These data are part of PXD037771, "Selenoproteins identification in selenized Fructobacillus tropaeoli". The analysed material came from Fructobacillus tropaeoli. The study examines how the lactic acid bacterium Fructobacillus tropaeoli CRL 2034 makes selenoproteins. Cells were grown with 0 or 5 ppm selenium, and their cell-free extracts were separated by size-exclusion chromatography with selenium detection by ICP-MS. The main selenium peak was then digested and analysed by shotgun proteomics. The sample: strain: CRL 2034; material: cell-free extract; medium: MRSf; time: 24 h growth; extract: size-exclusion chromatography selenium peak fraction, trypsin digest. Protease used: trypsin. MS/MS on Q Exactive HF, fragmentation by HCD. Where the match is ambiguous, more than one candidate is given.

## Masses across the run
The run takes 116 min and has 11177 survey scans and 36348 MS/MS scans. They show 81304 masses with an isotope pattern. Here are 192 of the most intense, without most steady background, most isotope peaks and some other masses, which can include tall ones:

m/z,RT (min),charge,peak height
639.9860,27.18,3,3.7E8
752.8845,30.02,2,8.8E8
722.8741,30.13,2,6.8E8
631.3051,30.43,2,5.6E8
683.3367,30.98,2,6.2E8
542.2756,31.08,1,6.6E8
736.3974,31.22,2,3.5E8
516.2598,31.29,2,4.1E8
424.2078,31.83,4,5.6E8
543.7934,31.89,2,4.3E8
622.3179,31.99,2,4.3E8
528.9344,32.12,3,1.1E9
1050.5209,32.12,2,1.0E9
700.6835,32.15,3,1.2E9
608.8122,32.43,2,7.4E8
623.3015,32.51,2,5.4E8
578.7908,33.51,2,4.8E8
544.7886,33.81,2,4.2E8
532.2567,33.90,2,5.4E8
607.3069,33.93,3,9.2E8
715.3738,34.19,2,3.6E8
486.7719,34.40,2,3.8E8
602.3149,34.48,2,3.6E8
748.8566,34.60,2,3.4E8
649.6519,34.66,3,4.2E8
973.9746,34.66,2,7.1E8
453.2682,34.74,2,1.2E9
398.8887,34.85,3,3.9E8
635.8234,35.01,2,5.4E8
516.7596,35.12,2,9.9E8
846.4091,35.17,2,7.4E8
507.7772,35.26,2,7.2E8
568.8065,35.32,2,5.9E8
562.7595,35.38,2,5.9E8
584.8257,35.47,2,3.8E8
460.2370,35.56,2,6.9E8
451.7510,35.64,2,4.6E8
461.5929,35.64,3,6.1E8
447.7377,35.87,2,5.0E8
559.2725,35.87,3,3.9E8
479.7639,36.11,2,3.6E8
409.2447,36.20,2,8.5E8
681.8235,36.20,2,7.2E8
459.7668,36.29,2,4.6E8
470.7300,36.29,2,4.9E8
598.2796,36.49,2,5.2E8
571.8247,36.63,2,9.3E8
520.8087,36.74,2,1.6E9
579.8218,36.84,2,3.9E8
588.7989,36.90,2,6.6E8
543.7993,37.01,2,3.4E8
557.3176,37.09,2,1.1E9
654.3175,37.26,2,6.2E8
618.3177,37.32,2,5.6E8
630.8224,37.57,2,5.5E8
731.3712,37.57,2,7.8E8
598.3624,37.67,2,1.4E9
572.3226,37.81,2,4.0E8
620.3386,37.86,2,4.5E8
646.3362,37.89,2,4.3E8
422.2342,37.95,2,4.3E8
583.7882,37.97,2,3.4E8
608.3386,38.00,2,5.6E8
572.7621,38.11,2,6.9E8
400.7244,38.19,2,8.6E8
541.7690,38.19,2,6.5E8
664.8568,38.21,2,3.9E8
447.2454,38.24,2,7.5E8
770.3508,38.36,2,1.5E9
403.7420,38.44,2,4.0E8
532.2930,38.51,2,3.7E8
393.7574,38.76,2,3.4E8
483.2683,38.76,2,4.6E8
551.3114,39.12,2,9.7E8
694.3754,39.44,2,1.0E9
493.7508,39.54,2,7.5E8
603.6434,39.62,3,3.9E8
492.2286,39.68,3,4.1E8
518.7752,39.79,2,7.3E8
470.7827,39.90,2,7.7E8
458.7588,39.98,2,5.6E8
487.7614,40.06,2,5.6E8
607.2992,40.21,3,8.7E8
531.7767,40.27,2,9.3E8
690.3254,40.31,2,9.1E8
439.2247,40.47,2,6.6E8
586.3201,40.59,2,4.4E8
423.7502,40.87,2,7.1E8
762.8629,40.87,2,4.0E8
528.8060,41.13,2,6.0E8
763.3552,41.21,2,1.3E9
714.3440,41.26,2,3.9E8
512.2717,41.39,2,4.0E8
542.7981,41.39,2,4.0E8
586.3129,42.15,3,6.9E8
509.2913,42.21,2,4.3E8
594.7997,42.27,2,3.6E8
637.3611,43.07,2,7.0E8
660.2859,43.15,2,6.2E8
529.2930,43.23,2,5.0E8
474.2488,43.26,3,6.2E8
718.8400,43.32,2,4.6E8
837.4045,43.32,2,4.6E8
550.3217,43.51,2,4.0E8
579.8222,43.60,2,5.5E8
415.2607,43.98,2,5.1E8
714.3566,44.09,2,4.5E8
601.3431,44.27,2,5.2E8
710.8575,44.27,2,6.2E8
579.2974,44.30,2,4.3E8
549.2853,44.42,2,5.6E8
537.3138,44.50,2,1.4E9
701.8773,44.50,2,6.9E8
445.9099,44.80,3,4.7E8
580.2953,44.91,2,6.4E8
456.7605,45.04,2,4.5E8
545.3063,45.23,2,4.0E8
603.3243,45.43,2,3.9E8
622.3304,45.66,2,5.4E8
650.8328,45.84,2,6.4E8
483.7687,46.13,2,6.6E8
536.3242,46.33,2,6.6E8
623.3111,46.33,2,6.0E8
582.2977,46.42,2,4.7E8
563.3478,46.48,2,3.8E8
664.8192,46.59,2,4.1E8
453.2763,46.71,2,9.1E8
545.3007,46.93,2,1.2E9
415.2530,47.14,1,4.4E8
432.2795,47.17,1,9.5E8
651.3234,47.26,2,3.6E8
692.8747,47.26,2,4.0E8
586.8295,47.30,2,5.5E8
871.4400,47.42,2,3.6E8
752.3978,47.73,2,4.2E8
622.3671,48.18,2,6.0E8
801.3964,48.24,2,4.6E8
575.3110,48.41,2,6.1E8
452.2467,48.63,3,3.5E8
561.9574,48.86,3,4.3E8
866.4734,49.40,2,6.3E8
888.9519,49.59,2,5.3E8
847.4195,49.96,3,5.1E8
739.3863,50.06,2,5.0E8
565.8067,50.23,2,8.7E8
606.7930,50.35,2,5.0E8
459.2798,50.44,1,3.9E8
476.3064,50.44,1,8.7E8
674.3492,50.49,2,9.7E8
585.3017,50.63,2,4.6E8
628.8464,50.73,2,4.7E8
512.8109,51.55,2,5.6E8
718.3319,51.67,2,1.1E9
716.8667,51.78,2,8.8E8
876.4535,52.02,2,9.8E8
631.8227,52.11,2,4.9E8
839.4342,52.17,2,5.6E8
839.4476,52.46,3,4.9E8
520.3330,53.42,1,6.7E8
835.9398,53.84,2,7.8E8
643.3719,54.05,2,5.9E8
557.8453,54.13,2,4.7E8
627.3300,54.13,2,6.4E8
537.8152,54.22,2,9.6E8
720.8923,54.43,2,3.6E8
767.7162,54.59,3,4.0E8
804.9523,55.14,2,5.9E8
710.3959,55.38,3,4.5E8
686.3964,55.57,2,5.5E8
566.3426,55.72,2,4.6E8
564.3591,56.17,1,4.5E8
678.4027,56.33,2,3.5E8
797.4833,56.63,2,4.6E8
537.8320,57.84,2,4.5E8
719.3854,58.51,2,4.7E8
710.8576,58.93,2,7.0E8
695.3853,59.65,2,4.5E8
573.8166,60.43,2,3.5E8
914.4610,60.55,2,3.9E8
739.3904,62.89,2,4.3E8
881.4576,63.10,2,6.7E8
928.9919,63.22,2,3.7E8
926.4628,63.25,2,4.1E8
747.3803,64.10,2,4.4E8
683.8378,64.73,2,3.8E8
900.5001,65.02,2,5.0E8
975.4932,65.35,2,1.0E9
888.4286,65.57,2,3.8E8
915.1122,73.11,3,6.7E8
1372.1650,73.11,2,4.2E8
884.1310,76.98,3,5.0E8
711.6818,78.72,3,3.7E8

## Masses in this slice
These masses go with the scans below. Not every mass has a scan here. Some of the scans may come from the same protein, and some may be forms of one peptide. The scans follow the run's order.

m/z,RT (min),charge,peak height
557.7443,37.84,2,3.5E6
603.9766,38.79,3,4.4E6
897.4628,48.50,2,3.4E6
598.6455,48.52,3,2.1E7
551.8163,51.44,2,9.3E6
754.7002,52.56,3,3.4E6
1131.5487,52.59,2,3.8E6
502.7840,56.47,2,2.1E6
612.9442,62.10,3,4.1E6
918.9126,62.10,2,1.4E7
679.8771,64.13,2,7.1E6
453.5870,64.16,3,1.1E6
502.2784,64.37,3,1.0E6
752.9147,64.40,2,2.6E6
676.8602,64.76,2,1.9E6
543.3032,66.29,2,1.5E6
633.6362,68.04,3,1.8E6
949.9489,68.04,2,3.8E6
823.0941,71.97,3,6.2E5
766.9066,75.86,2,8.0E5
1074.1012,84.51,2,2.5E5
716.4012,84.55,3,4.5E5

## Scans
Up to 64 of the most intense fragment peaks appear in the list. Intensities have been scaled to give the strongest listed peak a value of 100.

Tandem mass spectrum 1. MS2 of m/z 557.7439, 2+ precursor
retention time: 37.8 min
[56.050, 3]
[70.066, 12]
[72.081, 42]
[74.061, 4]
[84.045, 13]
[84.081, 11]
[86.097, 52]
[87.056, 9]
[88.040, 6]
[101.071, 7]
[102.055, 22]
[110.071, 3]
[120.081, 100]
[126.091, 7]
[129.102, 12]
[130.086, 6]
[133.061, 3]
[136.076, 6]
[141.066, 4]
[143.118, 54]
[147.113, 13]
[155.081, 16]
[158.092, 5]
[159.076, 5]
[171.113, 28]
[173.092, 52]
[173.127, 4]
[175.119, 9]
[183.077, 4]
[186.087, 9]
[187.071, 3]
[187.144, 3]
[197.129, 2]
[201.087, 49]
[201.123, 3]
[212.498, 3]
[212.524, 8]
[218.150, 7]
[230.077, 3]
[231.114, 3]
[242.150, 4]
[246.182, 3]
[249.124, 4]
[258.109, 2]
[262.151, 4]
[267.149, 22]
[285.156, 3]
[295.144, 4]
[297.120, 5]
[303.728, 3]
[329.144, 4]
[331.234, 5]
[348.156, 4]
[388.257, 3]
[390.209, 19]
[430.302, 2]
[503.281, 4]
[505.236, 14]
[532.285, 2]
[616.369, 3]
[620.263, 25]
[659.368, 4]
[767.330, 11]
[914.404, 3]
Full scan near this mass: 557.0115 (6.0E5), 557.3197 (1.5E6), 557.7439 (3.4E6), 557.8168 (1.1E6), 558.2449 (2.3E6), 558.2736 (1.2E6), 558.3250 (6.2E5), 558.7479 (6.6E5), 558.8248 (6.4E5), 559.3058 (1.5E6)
Peak assignments: 175.119: y1, 262.151: y2, 390.209: y3, 505.236: y4, 620.263: y5, 767.330: y6, 914.404: y7, 201.087: b2, 348.156: b3, 158.092: y1-NH3, 183.077: b2-H2O, 173.092: a2, 84.045: E-H2O immonium, 88.040: D immonium, 101.071: Q immonium, 102.055: E immonium, 120.081: F immonium
What it could be:
- AEFFDDQSR, probability 99%
Likely also present: AVANVNDVIAK, charge 2, m/z 557.32; its peaks: 147.113: y1, 171.113: b2, 218.150: y2, 242.150: b3, 331.234: y3, 430.302: y4, 659.368: y6

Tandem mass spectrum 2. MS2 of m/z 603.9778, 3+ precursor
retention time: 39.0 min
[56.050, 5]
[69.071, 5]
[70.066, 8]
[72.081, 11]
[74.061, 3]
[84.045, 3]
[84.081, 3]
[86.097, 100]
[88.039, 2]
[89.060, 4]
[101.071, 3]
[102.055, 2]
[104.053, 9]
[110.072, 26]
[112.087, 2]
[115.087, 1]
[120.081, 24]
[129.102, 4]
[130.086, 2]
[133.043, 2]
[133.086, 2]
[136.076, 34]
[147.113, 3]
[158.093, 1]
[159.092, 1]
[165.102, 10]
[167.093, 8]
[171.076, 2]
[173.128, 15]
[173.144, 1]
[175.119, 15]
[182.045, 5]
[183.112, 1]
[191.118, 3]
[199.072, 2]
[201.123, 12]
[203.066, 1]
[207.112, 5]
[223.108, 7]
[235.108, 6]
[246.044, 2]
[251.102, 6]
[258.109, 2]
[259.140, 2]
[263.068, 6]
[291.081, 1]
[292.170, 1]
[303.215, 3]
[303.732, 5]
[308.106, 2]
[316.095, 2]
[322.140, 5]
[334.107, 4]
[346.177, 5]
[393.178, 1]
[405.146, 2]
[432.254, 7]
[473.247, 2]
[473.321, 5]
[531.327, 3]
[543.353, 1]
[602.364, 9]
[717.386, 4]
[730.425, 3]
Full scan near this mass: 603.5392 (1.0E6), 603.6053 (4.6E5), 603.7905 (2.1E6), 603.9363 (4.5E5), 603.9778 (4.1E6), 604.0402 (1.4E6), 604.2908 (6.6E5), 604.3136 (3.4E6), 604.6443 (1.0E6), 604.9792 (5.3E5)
Peak assignments: 175.119: y1, 303.215: y2, 473.321: y4, 602.364: y5, 730.425: y6, 201.123: b2, 158.093: y1-NH3, 183.112: b2-H2O, 346.177: b3-H2O, 173.128: a2, 207.112: YA-CO internal, 223.108: SY-CO internal, 235.108: YA internal, 251.102: SY internal, 258.109: QE internal, 263.068: DM(ox) internal, 322.140: SYA internal, 334.107: ADM(ox) internal, 393.178: SYAA internal, 405.146: AADM(ox) internal, 84.045: E-H2O immonium, 84.081: K-NH3 immonium, 86.097: L/I immonium, 88.039: D immonium, 101.071: Q immonium, 102.055: E immonium, 104.053: M immonium, 112.087: R-NH3 immonium, 136.076: Y immonium
What it could be:
- ISYAADM(ox)AQLQEGLKR, probability 90%

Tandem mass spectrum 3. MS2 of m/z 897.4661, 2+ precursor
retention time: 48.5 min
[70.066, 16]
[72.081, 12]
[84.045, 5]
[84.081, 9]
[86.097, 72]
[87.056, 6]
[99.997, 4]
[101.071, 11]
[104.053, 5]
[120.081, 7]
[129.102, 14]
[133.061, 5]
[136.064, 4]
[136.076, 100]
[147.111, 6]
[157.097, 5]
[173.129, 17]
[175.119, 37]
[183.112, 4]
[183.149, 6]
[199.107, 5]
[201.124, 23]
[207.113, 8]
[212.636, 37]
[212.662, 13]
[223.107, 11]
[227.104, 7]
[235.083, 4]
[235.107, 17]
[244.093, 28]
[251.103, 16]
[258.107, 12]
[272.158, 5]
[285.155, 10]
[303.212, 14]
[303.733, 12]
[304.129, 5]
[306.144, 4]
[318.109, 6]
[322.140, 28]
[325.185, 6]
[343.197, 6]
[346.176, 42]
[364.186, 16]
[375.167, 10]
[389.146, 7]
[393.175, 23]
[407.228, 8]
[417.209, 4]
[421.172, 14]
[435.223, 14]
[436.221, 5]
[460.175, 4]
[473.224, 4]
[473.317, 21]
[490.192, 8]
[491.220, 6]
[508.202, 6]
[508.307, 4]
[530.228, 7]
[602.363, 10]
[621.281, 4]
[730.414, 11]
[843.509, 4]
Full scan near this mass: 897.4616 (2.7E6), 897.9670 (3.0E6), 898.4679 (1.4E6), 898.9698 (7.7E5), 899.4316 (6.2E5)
Compared with scan 2, the neutral mass is about 15.99 Da lighter. Recurring here: that scan's b2, y1, y2, y4, y5 and y6.
Peak assignments: 175.119: y1, 303.212: y2, 473.317: y4, 602.363: y5, 730.414: y6, 843.509: y7, 201.124: b2, 364.186: b3, 435.223: b4, 621.281: b6, 183.112: b2-H2O, 346.176: b3-H2O, 417.209: b4-H2O, 173.129: a2, 407.228: a4, 207.113: YA-CO internal, 223.107: SY-CO internal, 235.107: YA internal, 251.103: SY internal, 258.107: QE internal, 304.129: SYA-H2O internal, 306.144: YAA internal, 318.109: ADM internal, 322.140: SYA internal, 389.146: AADM internal, 393.175: SYAA internal, 421.172: YAAD internal, 84.045: E-H2O immonium, 84.081: K-NH3 immonium, 86.097: L/I immonium, 101.071: Q immonium, 104.053: M immonium, 136.076: Y immonium
What it could be:
- ISYAADMAQLQEGLKR, probability 99%

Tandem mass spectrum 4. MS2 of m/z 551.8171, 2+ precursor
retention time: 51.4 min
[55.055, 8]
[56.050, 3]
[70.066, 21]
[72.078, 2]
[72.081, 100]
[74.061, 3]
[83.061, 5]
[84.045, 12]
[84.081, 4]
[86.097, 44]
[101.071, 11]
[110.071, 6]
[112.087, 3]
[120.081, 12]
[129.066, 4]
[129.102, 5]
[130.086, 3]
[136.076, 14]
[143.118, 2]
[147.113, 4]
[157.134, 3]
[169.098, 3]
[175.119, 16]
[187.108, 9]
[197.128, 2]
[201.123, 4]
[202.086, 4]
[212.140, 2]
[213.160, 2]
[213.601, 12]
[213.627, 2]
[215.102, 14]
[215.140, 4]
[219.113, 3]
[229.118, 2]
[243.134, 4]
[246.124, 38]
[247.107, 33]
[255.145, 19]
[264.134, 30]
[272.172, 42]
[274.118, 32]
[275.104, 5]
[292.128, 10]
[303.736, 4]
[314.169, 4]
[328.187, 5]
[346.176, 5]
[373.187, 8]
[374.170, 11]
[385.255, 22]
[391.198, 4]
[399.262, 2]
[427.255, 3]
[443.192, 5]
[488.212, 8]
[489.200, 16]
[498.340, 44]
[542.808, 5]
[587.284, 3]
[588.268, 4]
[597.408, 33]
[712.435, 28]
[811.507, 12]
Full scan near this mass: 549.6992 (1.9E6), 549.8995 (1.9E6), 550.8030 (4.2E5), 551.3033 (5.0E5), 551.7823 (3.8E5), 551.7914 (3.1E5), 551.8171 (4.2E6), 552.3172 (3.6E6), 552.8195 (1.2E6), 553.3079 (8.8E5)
Peak assignments: 175.119: y1, 272.172: y2, 385.255: y3, 498.340: y4, 597.408: y5, 712.435: y6, 811.507: y7, 292.128: b2, 391.198: b3, 255.145: y2-NH3, 274.118: b2-H2O, 275.104: b2-NH3, 373.187: b3-H2O, 374.170: b3-NH3, 488.212: b4-H2O, 489.200: b4-NH3, 587.284: b5-H2O, 588.268: b5-NH3, 101.071: a1, 264.134: a2, 542.808: precursor-H2O²⁺, 187.108: VD-CO internal, 213.160: VL internal, 215.102: VD internal, 314.169: VDV internal, 328.187: DVL internal, 427.255: VDVL internal, 70.066: P immonium, 72.081: V immonium, 84.045: Q-NH3 immonium, 86.097: L/I immonium, 112.087: R-NH3 immonium, 136.076: Y immonium
What it could be:
- QYVDVLIPR, probability 99%

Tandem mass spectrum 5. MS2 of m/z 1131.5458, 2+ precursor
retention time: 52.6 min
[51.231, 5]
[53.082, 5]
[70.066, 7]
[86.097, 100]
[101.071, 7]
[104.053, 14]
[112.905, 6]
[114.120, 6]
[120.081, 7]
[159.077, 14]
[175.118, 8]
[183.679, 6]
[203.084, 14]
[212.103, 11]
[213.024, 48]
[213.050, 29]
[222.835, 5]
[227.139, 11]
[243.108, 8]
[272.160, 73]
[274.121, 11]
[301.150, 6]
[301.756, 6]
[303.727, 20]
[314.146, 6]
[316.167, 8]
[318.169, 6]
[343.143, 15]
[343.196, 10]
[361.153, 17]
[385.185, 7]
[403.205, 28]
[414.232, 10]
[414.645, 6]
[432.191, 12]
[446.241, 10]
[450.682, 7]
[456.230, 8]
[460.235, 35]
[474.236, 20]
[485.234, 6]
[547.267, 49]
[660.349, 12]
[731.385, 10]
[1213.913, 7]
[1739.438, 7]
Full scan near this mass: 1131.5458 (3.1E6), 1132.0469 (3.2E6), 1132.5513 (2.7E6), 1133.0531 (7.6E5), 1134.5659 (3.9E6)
Peak assignments: 175.118: y1, 460.235: y4, 547.267: y5, 660.349: y6, 731.385: y7, 159.077: b2, 272.160: b3, 403.205: b4, 474.236: b5, 385.185: b4-H2O, 456.230: b5-H2O, 446.241: a5, 203.084: MA internal, 243.108: NQ internal, 274.121: MAA internal, 314.146: ANQ internal, 316.167: AIM internal, 70.066: P immonium, 86.097: L/I immonium, 101.071: Q immonium, 104.053: M immonium
What it could be:
- SAIMAANQTDLENATALSGPMR, probability 90%

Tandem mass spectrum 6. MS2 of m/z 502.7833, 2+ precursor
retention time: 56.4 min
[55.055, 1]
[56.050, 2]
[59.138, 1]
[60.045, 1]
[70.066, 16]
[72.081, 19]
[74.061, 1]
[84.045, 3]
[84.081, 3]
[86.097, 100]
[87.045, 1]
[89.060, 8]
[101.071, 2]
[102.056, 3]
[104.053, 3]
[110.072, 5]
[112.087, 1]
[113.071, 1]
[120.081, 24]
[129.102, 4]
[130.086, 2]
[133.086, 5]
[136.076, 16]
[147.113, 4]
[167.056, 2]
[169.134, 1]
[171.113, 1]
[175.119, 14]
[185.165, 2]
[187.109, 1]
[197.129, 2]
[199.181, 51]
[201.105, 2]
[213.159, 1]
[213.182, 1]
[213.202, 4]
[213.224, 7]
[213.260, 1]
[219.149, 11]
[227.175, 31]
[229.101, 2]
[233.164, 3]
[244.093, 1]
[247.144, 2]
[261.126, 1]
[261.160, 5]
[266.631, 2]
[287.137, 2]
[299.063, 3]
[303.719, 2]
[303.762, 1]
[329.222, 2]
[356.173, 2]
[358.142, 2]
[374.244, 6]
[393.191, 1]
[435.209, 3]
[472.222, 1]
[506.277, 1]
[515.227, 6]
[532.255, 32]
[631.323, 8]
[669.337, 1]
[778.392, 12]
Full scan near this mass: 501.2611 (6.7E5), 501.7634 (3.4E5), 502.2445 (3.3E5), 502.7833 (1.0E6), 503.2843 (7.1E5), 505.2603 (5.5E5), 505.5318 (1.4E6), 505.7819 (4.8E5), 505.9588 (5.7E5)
Peak assignments: 175.119: y1, 532.255: y4, 266.631: y4²⁺, 631.323: y5, 778.392: y6, 227.175: b2, 374.244: b3, 287.137: y2-NH3, 515.227: y4-NH3, 199.181: a2, 169.134: VP-CO internal, 197.129: VP internal, 201.105: PM-CO internal, 219.149: FV-CO internal, 229.101: PM internal, 233.164: LF-CO internal, 247.144: FV internal, 261.160: LF internal, 358.142: PME internal, 70.066: P immonium, 72.081: V immonium, 84.045: E-H2O immonium, 86.097: L/I immonium, 102.056: E immonium, 104.053: M immonium, 112.087: R-NH3 immonium, 120.081: F immonium
What it could be:
- LLFVPMER, probability 99%

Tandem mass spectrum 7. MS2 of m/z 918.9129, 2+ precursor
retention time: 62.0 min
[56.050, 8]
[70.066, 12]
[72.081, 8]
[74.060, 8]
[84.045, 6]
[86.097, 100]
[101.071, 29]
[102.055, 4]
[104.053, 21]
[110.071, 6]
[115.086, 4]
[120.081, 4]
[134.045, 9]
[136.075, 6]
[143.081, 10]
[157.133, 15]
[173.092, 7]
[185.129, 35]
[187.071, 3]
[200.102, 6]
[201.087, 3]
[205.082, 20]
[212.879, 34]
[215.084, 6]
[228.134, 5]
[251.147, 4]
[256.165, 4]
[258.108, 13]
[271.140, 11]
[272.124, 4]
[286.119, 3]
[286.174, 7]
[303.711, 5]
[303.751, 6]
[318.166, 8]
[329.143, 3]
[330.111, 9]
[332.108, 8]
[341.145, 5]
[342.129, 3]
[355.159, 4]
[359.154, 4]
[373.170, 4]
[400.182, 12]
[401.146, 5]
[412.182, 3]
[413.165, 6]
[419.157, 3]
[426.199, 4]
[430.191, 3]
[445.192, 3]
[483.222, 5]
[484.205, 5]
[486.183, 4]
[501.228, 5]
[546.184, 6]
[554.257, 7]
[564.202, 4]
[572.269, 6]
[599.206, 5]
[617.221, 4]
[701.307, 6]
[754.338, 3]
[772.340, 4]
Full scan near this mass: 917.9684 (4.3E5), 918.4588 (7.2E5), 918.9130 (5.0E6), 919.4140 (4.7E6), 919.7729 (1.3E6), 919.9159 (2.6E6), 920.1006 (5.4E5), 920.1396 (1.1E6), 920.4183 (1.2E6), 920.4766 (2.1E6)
Peak assignments: 134.045: y1, 205.082: y2, 318.166: y3, 143.081: b2, 271.140: b3, 400.182: b4, 501.228: b5, 572.269: b6, 701.307: b7, 772.340: b8, 187.071: y2-H2O, 483.222: b5-H2O, 484.205: b5-NH3, 554.257: b6-H2O, 754.338: b8-H2O, 115.086: a2, 157.133: AL-CO internal, 173.092: TA internal, 185.129: AL internal, 200.102: AQ internal, 201.087: AE internal, 256.165: ALA internal, 258.108: QE internal, 272.124: AEA internal, 286.174: TAL internal, 329.143: AQE internal, 332.108: SED internal, 341.145: QET-H2O internal, 359.154: QET internal, 373.170: TAEA internal, 419.157: DMTA internal, 430.191: AQET internal, 445.192: LSED internal, 74.060: T immonium, 84.045: E-H2O immonium, 86.097: L/I immonium, 101.071: Q immonium, 102.055: E immonium, 104.053: M immonium
What it could be:
- AAQETAEALSEDMTALAD, probability 99%

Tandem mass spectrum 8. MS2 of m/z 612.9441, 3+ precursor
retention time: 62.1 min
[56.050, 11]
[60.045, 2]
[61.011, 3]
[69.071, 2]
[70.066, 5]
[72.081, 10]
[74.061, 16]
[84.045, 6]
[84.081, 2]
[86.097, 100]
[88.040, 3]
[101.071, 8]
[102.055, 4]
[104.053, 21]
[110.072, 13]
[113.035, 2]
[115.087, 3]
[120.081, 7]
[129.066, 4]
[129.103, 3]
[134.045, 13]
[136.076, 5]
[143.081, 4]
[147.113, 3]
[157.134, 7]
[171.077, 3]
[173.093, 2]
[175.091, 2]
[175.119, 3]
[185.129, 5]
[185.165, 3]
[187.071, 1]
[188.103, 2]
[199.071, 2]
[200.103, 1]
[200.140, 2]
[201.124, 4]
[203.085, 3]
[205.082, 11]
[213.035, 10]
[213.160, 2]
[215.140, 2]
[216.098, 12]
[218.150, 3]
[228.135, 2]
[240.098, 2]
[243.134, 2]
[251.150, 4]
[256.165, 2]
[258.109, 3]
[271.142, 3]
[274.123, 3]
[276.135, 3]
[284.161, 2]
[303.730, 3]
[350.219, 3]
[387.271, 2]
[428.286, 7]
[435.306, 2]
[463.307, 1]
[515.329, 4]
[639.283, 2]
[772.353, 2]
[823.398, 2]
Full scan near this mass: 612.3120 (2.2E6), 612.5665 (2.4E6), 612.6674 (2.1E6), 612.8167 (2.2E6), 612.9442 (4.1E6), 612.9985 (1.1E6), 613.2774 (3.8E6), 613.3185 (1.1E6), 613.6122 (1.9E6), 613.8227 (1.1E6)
Same neutral mass as scan 7, at another charge and at about the same time. Shared peaks include that scan's b2, b3, b8, y1 and y2.
Peak assignments: 134.045: y1, 205.082: y2, 143.081: b2, 271.142: b3, 772.353: b8, 187.071: y2-H2O, 115.087: a2, 157.134: AL-CO internal, 173.093: TA internal, 185.129: AL internal, 200.103: AQ internal, 201.124: LS internal, 240.098: QE-H2O internal, 256.165: ALA internal, 258.109: QE internal, 60.045: S immonium, 74.061: T immonium, 84.045: E-H2O immonium, 86.097: L/I immonium, 88.040: D immonium, 101.071: Q immonium, 102.055: E immonium, 104.053: M immonium
What it could be:
- AAQETAEALSEDMTALAD, probability 90%

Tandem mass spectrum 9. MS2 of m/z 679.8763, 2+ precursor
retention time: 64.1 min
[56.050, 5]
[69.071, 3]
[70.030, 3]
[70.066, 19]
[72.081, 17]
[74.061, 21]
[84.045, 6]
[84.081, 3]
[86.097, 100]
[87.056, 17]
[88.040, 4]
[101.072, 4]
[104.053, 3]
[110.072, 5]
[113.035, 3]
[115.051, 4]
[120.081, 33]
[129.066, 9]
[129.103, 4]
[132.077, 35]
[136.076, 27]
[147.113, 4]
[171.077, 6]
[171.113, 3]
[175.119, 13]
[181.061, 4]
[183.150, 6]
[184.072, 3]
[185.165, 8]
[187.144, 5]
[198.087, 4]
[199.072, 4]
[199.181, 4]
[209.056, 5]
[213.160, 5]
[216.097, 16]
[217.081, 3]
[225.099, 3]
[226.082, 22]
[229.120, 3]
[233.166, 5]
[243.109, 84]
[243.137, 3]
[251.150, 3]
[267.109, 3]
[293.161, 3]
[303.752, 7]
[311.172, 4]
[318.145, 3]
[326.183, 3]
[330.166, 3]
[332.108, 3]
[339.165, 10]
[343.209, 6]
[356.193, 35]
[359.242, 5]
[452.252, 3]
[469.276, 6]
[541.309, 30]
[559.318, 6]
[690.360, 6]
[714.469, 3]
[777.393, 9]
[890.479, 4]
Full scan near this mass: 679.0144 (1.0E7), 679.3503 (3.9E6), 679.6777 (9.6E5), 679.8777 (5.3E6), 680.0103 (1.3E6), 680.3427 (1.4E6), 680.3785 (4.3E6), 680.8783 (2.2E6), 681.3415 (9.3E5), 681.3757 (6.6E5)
Peak assignments: 175.119: y1, 359.242: y3, 559.318: y5, 690.360: y6, 777.393: y7, 890.479: y8, 243.109: b2, 356.193: b3, 469.276: b4, 541.309: y5-H2O, 225.099: b2-H2O, 226.082: b2-NH3, 339.165: b3-NH3, 452.252: b4-NH3, 87.056: a1, 84.045: E-H2O immonium, 86.097: L/I immonium, 101.072: Q immonium, 104.053: M immonium
What it could be:
- NQILLSMAEALR, probability 99%

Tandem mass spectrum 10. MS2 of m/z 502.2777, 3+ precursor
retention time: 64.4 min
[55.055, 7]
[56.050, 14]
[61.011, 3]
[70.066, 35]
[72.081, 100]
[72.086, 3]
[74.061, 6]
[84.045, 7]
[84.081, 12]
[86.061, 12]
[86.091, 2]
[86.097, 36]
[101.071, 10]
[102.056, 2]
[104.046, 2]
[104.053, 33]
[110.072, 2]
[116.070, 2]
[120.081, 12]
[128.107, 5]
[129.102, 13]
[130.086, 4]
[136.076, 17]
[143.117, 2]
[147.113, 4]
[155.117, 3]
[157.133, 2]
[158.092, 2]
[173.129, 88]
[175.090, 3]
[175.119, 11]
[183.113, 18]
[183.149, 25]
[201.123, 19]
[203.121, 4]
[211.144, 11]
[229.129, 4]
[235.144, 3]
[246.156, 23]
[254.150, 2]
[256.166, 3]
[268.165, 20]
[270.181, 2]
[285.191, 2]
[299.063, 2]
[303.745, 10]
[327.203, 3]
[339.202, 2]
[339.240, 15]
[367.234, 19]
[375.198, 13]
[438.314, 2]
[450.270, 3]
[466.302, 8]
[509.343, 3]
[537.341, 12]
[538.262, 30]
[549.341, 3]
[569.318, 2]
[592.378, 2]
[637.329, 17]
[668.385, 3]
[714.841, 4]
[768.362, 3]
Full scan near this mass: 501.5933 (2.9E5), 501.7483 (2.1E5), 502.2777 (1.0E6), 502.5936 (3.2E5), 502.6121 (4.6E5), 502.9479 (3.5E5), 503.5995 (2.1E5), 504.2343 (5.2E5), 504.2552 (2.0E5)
Peak assignments: 175.119: y1, 246.156: y2, 375.198: y3, 538.262: y4, 637.329: y5, 201.123: b2, 158.092: y1-NH3, 229.129: y2-NH3, 183.113: b2-H2O, 450.270: b5-H2O, 549.341: b6-H2O, 74.061: a1, 173.129: a2, 270.181: a3, 183.149: PL-CO internal, 211.144: PL internal, 256.166: GVV internal, 268.165: PLG internal, 327.203: GVVA internal, 367.234: VPLG internal, 466.302: PLGVV internal, 537.341: PLGVVA internal, 70.066: P immonium, 72.081: V immonium, 84.045: E-H2O immonium, 86.097: L/I immonium, 102.056: E immonium, 104.053: M immonium, 136.076: Y immonium
What it could be:
- TVPLGVVAMVYEAR, probability 99%

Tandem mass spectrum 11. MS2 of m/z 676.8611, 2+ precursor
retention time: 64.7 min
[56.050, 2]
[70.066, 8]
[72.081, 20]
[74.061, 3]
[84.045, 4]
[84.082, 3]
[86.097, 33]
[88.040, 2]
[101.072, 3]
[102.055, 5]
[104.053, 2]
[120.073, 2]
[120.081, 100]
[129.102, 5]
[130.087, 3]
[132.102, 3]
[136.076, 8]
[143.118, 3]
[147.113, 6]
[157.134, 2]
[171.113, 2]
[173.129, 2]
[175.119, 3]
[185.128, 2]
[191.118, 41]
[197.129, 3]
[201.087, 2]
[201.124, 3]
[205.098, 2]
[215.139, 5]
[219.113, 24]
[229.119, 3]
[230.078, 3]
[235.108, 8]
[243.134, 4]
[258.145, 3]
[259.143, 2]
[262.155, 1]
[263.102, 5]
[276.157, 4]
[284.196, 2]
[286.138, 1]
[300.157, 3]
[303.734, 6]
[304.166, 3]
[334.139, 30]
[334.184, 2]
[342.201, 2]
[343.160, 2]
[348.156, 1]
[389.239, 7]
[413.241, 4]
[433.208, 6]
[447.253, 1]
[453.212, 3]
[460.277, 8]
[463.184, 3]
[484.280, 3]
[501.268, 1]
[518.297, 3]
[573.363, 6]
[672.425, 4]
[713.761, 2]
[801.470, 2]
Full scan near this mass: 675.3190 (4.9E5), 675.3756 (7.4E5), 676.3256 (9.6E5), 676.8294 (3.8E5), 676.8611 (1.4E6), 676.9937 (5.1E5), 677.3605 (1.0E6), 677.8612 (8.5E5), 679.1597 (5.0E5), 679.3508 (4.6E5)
Peak assignments: 147.113: y1, 276.157: y2, 389.239: y3, 460.277: y4, 573.363: y5, 672.425: y6, 801.470: y7, 219.113: b2, 334.139: b3, 129.102: y1-H2O, 130.087: y1-NH3, 258.145: y2-H2O, 191.118: a2, 157.134: LA-CO internal, 185.128: LA internal, 201.087: AE internal, 201.124: EV-CO internal, 215.139: LE-CO internal, 229.119: EV internal, 235.108: DF-CO internal, 243.134: LE internal, 263.102: DF internal, 284.196: VLA internal, 300.157: AEV internal, 342.201: EVL internal, 348.156: FAE internal, 413.241: AEVL internal, 463.184: DFAE internal, 72.081: V immonium, 84.045: E-H2O immonium, 84.082: K-NH3 immonium, 86.097: L/I immonium, 88.040: D immonium, 102.055: E immonium, 120.081: F immonium
What it could be:
- FADFAEVLALEK, probability 99%

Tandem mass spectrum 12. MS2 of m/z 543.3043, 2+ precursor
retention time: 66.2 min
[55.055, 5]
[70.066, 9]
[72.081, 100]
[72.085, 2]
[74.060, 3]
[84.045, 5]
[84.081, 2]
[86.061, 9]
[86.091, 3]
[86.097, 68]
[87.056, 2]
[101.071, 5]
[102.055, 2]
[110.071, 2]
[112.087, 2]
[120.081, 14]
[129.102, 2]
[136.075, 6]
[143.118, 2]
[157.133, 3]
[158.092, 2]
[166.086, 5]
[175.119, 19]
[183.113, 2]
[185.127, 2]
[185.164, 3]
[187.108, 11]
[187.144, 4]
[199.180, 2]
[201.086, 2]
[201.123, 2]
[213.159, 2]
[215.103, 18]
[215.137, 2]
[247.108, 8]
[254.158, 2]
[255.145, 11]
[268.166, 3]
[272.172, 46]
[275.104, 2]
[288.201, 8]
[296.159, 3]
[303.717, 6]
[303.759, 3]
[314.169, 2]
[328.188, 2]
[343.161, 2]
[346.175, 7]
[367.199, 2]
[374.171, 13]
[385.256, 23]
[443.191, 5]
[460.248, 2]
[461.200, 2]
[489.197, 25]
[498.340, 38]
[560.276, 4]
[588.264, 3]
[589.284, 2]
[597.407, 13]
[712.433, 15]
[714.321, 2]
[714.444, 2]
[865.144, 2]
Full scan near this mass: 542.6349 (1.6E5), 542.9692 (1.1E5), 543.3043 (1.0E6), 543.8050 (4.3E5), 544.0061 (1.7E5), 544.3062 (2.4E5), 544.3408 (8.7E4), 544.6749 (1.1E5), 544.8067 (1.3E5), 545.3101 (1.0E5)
Compared with scan 4, the neutral mass is about 17.03 Da lighter. Recurring here: that scan's y1, y2, y3, y4, y5 and y6. Moved by the same mass: that scan's b2 to 275.104, b3 to 374.171.
Peak assignments: 175.119: y1, 272.172: y2, 385.256: y3, 498.340: y4, 597.407: y5, 712.433: y6, 275.104: b2, 374.171: b3, 489.197: b4, 588.264: b5, 158.092: y1-NH3, 255.145: y2-NH3, 84.045: a1, 247.108: a2, 346.175: a3, 461.200: a4, 185.164: VL-CO internal, 187.108: VD-CO internal, 213.159: VL internal, 215.103: VD internal, 314.169: VDV internal, 328.188: DVL internal, 70.066: P immonium, 72.081: V immonium, 86.097: L/I immonium, 101.071: Q immonium, 112.087: R-NH3 immonium, 136.075: Y immonium
What it could be:
- (pyro)-QYVDVLIPR, probability 99%

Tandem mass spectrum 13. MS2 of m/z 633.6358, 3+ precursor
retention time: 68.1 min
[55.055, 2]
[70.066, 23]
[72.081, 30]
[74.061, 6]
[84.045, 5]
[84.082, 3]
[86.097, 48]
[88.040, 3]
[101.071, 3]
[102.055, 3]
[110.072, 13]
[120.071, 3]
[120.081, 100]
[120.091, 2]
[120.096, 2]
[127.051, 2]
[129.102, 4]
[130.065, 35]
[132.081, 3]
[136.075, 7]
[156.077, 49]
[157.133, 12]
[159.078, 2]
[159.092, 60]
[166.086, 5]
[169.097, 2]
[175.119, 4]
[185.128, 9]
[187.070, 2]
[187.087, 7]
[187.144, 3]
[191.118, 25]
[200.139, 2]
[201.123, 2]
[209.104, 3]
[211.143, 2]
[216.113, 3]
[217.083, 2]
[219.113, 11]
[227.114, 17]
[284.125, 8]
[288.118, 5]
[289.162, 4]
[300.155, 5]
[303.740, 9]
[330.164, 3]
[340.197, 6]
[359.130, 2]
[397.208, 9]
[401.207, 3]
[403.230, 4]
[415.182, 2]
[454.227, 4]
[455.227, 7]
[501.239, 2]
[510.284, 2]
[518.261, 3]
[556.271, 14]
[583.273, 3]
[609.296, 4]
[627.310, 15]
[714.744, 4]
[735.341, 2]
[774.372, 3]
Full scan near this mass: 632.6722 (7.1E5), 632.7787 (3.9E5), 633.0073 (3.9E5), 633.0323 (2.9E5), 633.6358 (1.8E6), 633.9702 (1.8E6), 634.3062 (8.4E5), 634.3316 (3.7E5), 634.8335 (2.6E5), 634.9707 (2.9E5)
Peak assignments: 156.077: y1, 227.114: y2, 340.197: y3, 455.227: y4, 556.271: y5, 627.310: y6, 774.372: y7, 211.143: b2, 397.208: b4, 510.284: b5, 209.104: y2-H2O, 219.113: y4-H2O²⁺, 609.296: y6-H2O, 157.133: LA-CO internal, 169.097: PA internal, 185.128: LA internal, 187.070: AD internal, 217.083: TD internal, 284.125: PAD internal, 288.118: ATD internal, 300.155: ADL internal, 330.164: TDL internal, 415.182: DLGE internal, 454.227: PADLG internal, 583.273: PADLGE internal, 70.066: P immonium, 74.061: T immonium, 84.045: E-H2O immonium, 86.097: L/I immonium, 88.040: D immonium, 102.055: E immonium, 110.072: H immonium, 120.081: F immonium, 159.092: W immonium
What it could be:
- LPADLGEDGWAFATDLAH, probability 99%

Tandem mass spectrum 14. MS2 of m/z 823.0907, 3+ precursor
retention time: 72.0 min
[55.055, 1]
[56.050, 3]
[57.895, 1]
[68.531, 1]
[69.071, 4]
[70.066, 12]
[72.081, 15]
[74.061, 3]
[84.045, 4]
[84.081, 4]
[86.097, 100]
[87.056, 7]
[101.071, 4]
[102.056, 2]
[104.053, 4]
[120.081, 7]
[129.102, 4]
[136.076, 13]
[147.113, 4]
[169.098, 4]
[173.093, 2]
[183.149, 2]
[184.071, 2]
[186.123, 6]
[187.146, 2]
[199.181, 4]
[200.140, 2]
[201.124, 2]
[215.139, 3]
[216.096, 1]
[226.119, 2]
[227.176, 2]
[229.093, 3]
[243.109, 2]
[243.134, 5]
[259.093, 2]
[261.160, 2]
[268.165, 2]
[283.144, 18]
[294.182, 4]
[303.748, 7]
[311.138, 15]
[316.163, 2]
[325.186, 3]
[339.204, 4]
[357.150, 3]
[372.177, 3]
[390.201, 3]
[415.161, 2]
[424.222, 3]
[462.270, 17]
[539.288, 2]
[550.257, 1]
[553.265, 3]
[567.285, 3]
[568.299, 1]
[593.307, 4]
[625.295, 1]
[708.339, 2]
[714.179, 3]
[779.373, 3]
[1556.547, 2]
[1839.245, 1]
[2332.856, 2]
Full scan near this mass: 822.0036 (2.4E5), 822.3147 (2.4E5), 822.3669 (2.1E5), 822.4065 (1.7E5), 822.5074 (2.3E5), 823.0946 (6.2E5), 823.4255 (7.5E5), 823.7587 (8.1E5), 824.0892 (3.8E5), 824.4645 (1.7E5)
Peak assignments: 147.113: y1, 74.061: y1²⁺, 294.182: y2, 462.270: y4, 593.307: y5, 708.339: y6, 311.138: b2, 424.222: b3, 553.265: b4, 129.102: y1-H2O, 283.144: a2, 169.098: PA internal, 173.093: TA internal, 187.146: LT-CO internal, 199.181: II-CO internal, 215.139: LT internal, 227.176: II internal, 229.093: NN internal, 243.109: QN internal, 243.134: LE internal, 259.093: EE internal, 261.160: FL internal, 316.163: PAF internal, 339.204: PIQ internal, 357.150: QNN internal, 372.177: LEE internal, 390.201: FLE internal, 415.161: ADMP internal, 567.285: PIQNN internal, 70.066: P immonium, 84.045: E-H2O immonium, 84.081: K-NH3 immonium, 86.097: L/I immonium, 87.056: N immonium, 101.071: Q immonium, 102.056: E immonium, 104.053: M immonium, 120.081: F immonium, 136.076: Y immonium
What it could be:
- YFLEEPIQNNIILTADMPAFK, probability 90%

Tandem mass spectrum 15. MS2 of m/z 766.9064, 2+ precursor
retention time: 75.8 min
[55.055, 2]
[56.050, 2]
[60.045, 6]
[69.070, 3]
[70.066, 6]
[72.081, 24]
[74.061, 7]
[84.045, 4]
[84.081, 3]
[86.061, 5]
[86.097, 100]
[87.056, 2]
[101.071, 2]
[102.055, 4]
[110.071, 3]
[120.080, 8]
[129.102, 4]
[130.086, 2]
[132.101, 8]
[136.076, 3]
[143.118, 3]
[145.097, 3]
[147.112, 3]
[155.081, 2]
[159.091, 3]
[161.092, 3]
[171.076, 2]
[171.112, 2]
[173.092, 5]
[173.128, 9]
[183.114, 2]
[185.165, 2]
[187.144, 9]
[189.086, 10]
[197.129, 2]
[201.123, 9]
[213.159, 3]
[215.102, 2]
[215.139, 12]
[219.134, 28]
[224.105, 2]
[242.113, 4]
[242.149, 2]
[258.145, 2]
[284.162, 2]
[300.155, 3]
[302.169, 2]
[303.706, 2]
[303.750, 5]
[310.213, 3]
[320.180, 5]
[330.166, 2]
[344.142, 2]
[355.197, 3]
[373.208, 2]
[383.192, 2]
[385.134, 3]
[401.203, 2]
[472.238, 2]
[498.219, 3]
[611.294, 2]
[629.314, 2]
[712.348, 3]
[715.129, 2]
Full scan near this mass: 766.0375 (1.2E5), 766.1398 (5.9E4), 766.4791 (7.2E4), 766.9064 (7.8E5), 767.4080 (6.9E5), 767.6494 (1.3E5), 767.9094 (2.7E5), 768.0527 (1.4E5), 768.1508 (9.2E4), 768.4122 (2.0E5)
Peak assignments: 132.101: y1, 219.134: y2, 320.180: y3, 215.139: b2, 629.314: b6, 201.123: y2-H2O, 302.169: y3-H2O, 373.208: y4-H2O, 197.129: b2-H2O, 310.213: b3-H2O, 712.348: b7-H2O, 187.144: a2, 143.118: GI-CO internal, 145.097: AT-CO internal, 155.081: AT-H2O internal, 161.092: TS-CO internal, 171.076: TS-H2O internal, 171.112: GI internal, 173.092: AT internal, 189.086: TS internal, 242.149: GIA internal, 300.155: IEG internal, 330.166: TLD internal, 344.142: LDD internal, 401.203: DATI internal, 60.045: S immonium, 74.061: T immonium, 84.045: E-H2O immonium, 86.097: L/I immonium, 102.055: E immonium
What it could be:
- LTLDDATIEGIATSL, probability 85%

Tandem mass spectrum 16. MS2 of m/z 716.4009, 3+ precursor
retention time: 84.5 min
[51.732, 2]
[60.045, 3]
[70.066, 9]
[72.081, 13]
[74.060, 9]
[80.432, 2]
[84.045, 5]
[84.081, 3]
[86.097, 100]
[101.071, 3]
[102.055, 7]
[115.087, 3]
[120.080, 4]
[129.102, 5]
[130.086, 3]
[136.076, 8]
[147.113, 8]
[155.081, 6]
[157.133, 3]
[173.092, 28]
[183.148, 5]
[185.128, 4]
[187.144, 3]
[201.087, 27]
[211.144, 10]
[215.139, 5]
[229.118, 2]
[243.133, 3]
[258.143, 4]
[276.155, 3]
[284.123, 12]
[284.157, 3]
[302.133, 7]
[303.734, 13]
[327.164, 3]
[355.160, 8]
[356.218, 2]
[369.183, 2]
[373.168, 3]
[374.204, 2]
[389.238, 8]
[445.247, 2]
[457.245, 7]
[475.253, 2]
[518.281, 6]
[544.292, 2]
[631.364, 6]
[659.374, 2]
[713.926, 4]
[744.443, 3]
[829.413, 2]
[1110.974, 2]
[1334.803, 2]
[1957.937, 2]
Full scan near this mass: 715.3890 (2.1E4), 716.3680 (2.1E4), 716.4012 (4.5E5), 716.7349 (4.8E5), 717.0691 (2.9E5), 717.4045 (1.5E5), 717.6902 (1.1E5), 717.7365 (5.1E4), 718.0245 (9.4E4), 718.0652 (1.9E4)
Peak assignments: 147.113: y1, 74.060: y1²⁺, 276.155: y2, 389.238: y3, 518.281: y4, 631.364: y5, 744.443: y6, 201.087: b2, 302.133: b3, 373.168: b4, 129.102: y1-H2O, 130.086: y1-NH3, 258.143: y2-H2O, 284.123: b3-H2O, 355.160: b4-H2O, 829.413: b8-H2O, 173.092: a2, 157.133: LA-CO internal, 183.148: PL-CO internal, 185.128: LA internal, 187.144: TL-CO internal, 211.144: PL internal, 215.139: TL internal, 243.133: LE internal, 356.218: LLE internal, 374.204: PLY internal, 445.247: APLY internal, 475.253: PLYT internal, 659.374: PLYTLA internal, 60.045: S immonium, 70.066: P immonium, 84.045: E-H2O immonium, 84.081: K-NH3 immonium, 86.097: L/I immonium, 102.055: E immonium, 136.076: Y immonium
What it could be:
- AETAPLYTLAALSTLLELEK, probability 90%

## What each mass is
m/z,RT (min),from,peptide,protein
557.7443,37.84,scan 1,AEFFDDQSR,Ribosomal RNA small subunit methyltransferase E (A0ABN9YT80)
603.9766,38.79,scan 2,ISYAADM(ox)AQLQEGLKR,Aminotransferase (A0ABN9YIY2)
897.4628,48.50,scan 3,ISYAADMAQLQEGLKR,Aminotransferase (A0ABN9YIY2)
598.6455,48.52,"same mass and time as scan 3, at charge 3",ISYAADMAQLQEGLKR,Aminotransferase (A0ABN9YIY2)
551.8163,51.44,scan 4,QYVDVLIPR,proA
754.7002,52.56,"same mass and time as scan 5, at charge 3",SAIMAANQTDLENATALSGPMR,proA
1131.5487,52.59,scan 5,SAIMAANQTDLENATALSGPMR,proA
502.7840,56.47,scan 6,LLFVPMER,Ribosomal RNA small subunit methyltransferase E (A0ABN9YT80)
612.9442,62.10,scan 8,AAQETAEALSEDMTALAD,Aminotransferase (A0ABN9YIY2)
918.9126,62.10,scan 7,AAQETAEALSEDMTALAD,Aminotransferase (A0ABN9YIY2)
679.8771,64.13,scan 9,NQILLSMAEALR,proA
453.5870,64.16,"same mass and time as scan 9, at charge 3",NQILLSMAEALR,proA
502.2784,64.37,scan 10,TVPLGVVAMVYEAR,proA
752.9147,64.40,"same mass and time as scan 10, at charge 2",TVPLGVVAMVYEAR,proA
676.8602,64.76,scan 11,FADFAEVLALEK,Ribosomal RNA small subunit methyltransferase E (A0ABN9YT80)
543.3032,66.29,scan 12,(pyro)-QYVDVLIPR,proA
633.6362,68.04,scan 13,LPADLGEDGWAFATDLAH,Aminotransferase (A0ABN9YIY2)
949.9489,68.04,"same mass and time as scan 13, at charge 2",LPADLGEDGWAFATDLAH,Aminotransferase (A0ABN9YIY2)
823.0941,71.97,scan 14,YFLEEPIQNNIILTADMPAFK,Ribosomal RNA small subunit methyltransferase E (A0ABN9YT80)
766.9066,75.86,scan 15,LTLDDATIEGIATSL,proA
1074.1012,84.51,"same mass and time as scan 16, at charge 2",AETAPLYTLAALSTLLELEK,Ribosomal RNA small subunit methyltransferase E (A0ABN9YT80)
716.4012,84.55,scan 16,AETAPLYTLAALSTLLELEK,Ribosomal RNA small subunit methyltransferase E (A0ABN9YT80)

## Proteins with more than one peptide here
- Scans 1, 6, 11, 14 and 16: 5 peptides of Ribosomal RNA small subunit methyltransferase E (R53137_KAKDMLNK_00631, A0ABN9YT80). These scans cover residues 4-24, 38-46, 105-112, 150-161 and 228-247 of its 247 residues.
- Scans 2, 3, 7, 8 and 13: 3 peptides of Aminotransferase (R53137_KAKDMLNK_00132, A0ABN9YIY2). These scans cover residues 324-341, 365-380 and 390-407 of its 407 residues.
- Scans 4, 5, 9, 10, 12 and 15: 5 peptides of Gamma-glutamyl phosphate reductase (proA, A0ABM9MTB7). These scans cover residues 28-39, 43-64, 67-81, 110-123 and 193-201 of its 414 residues.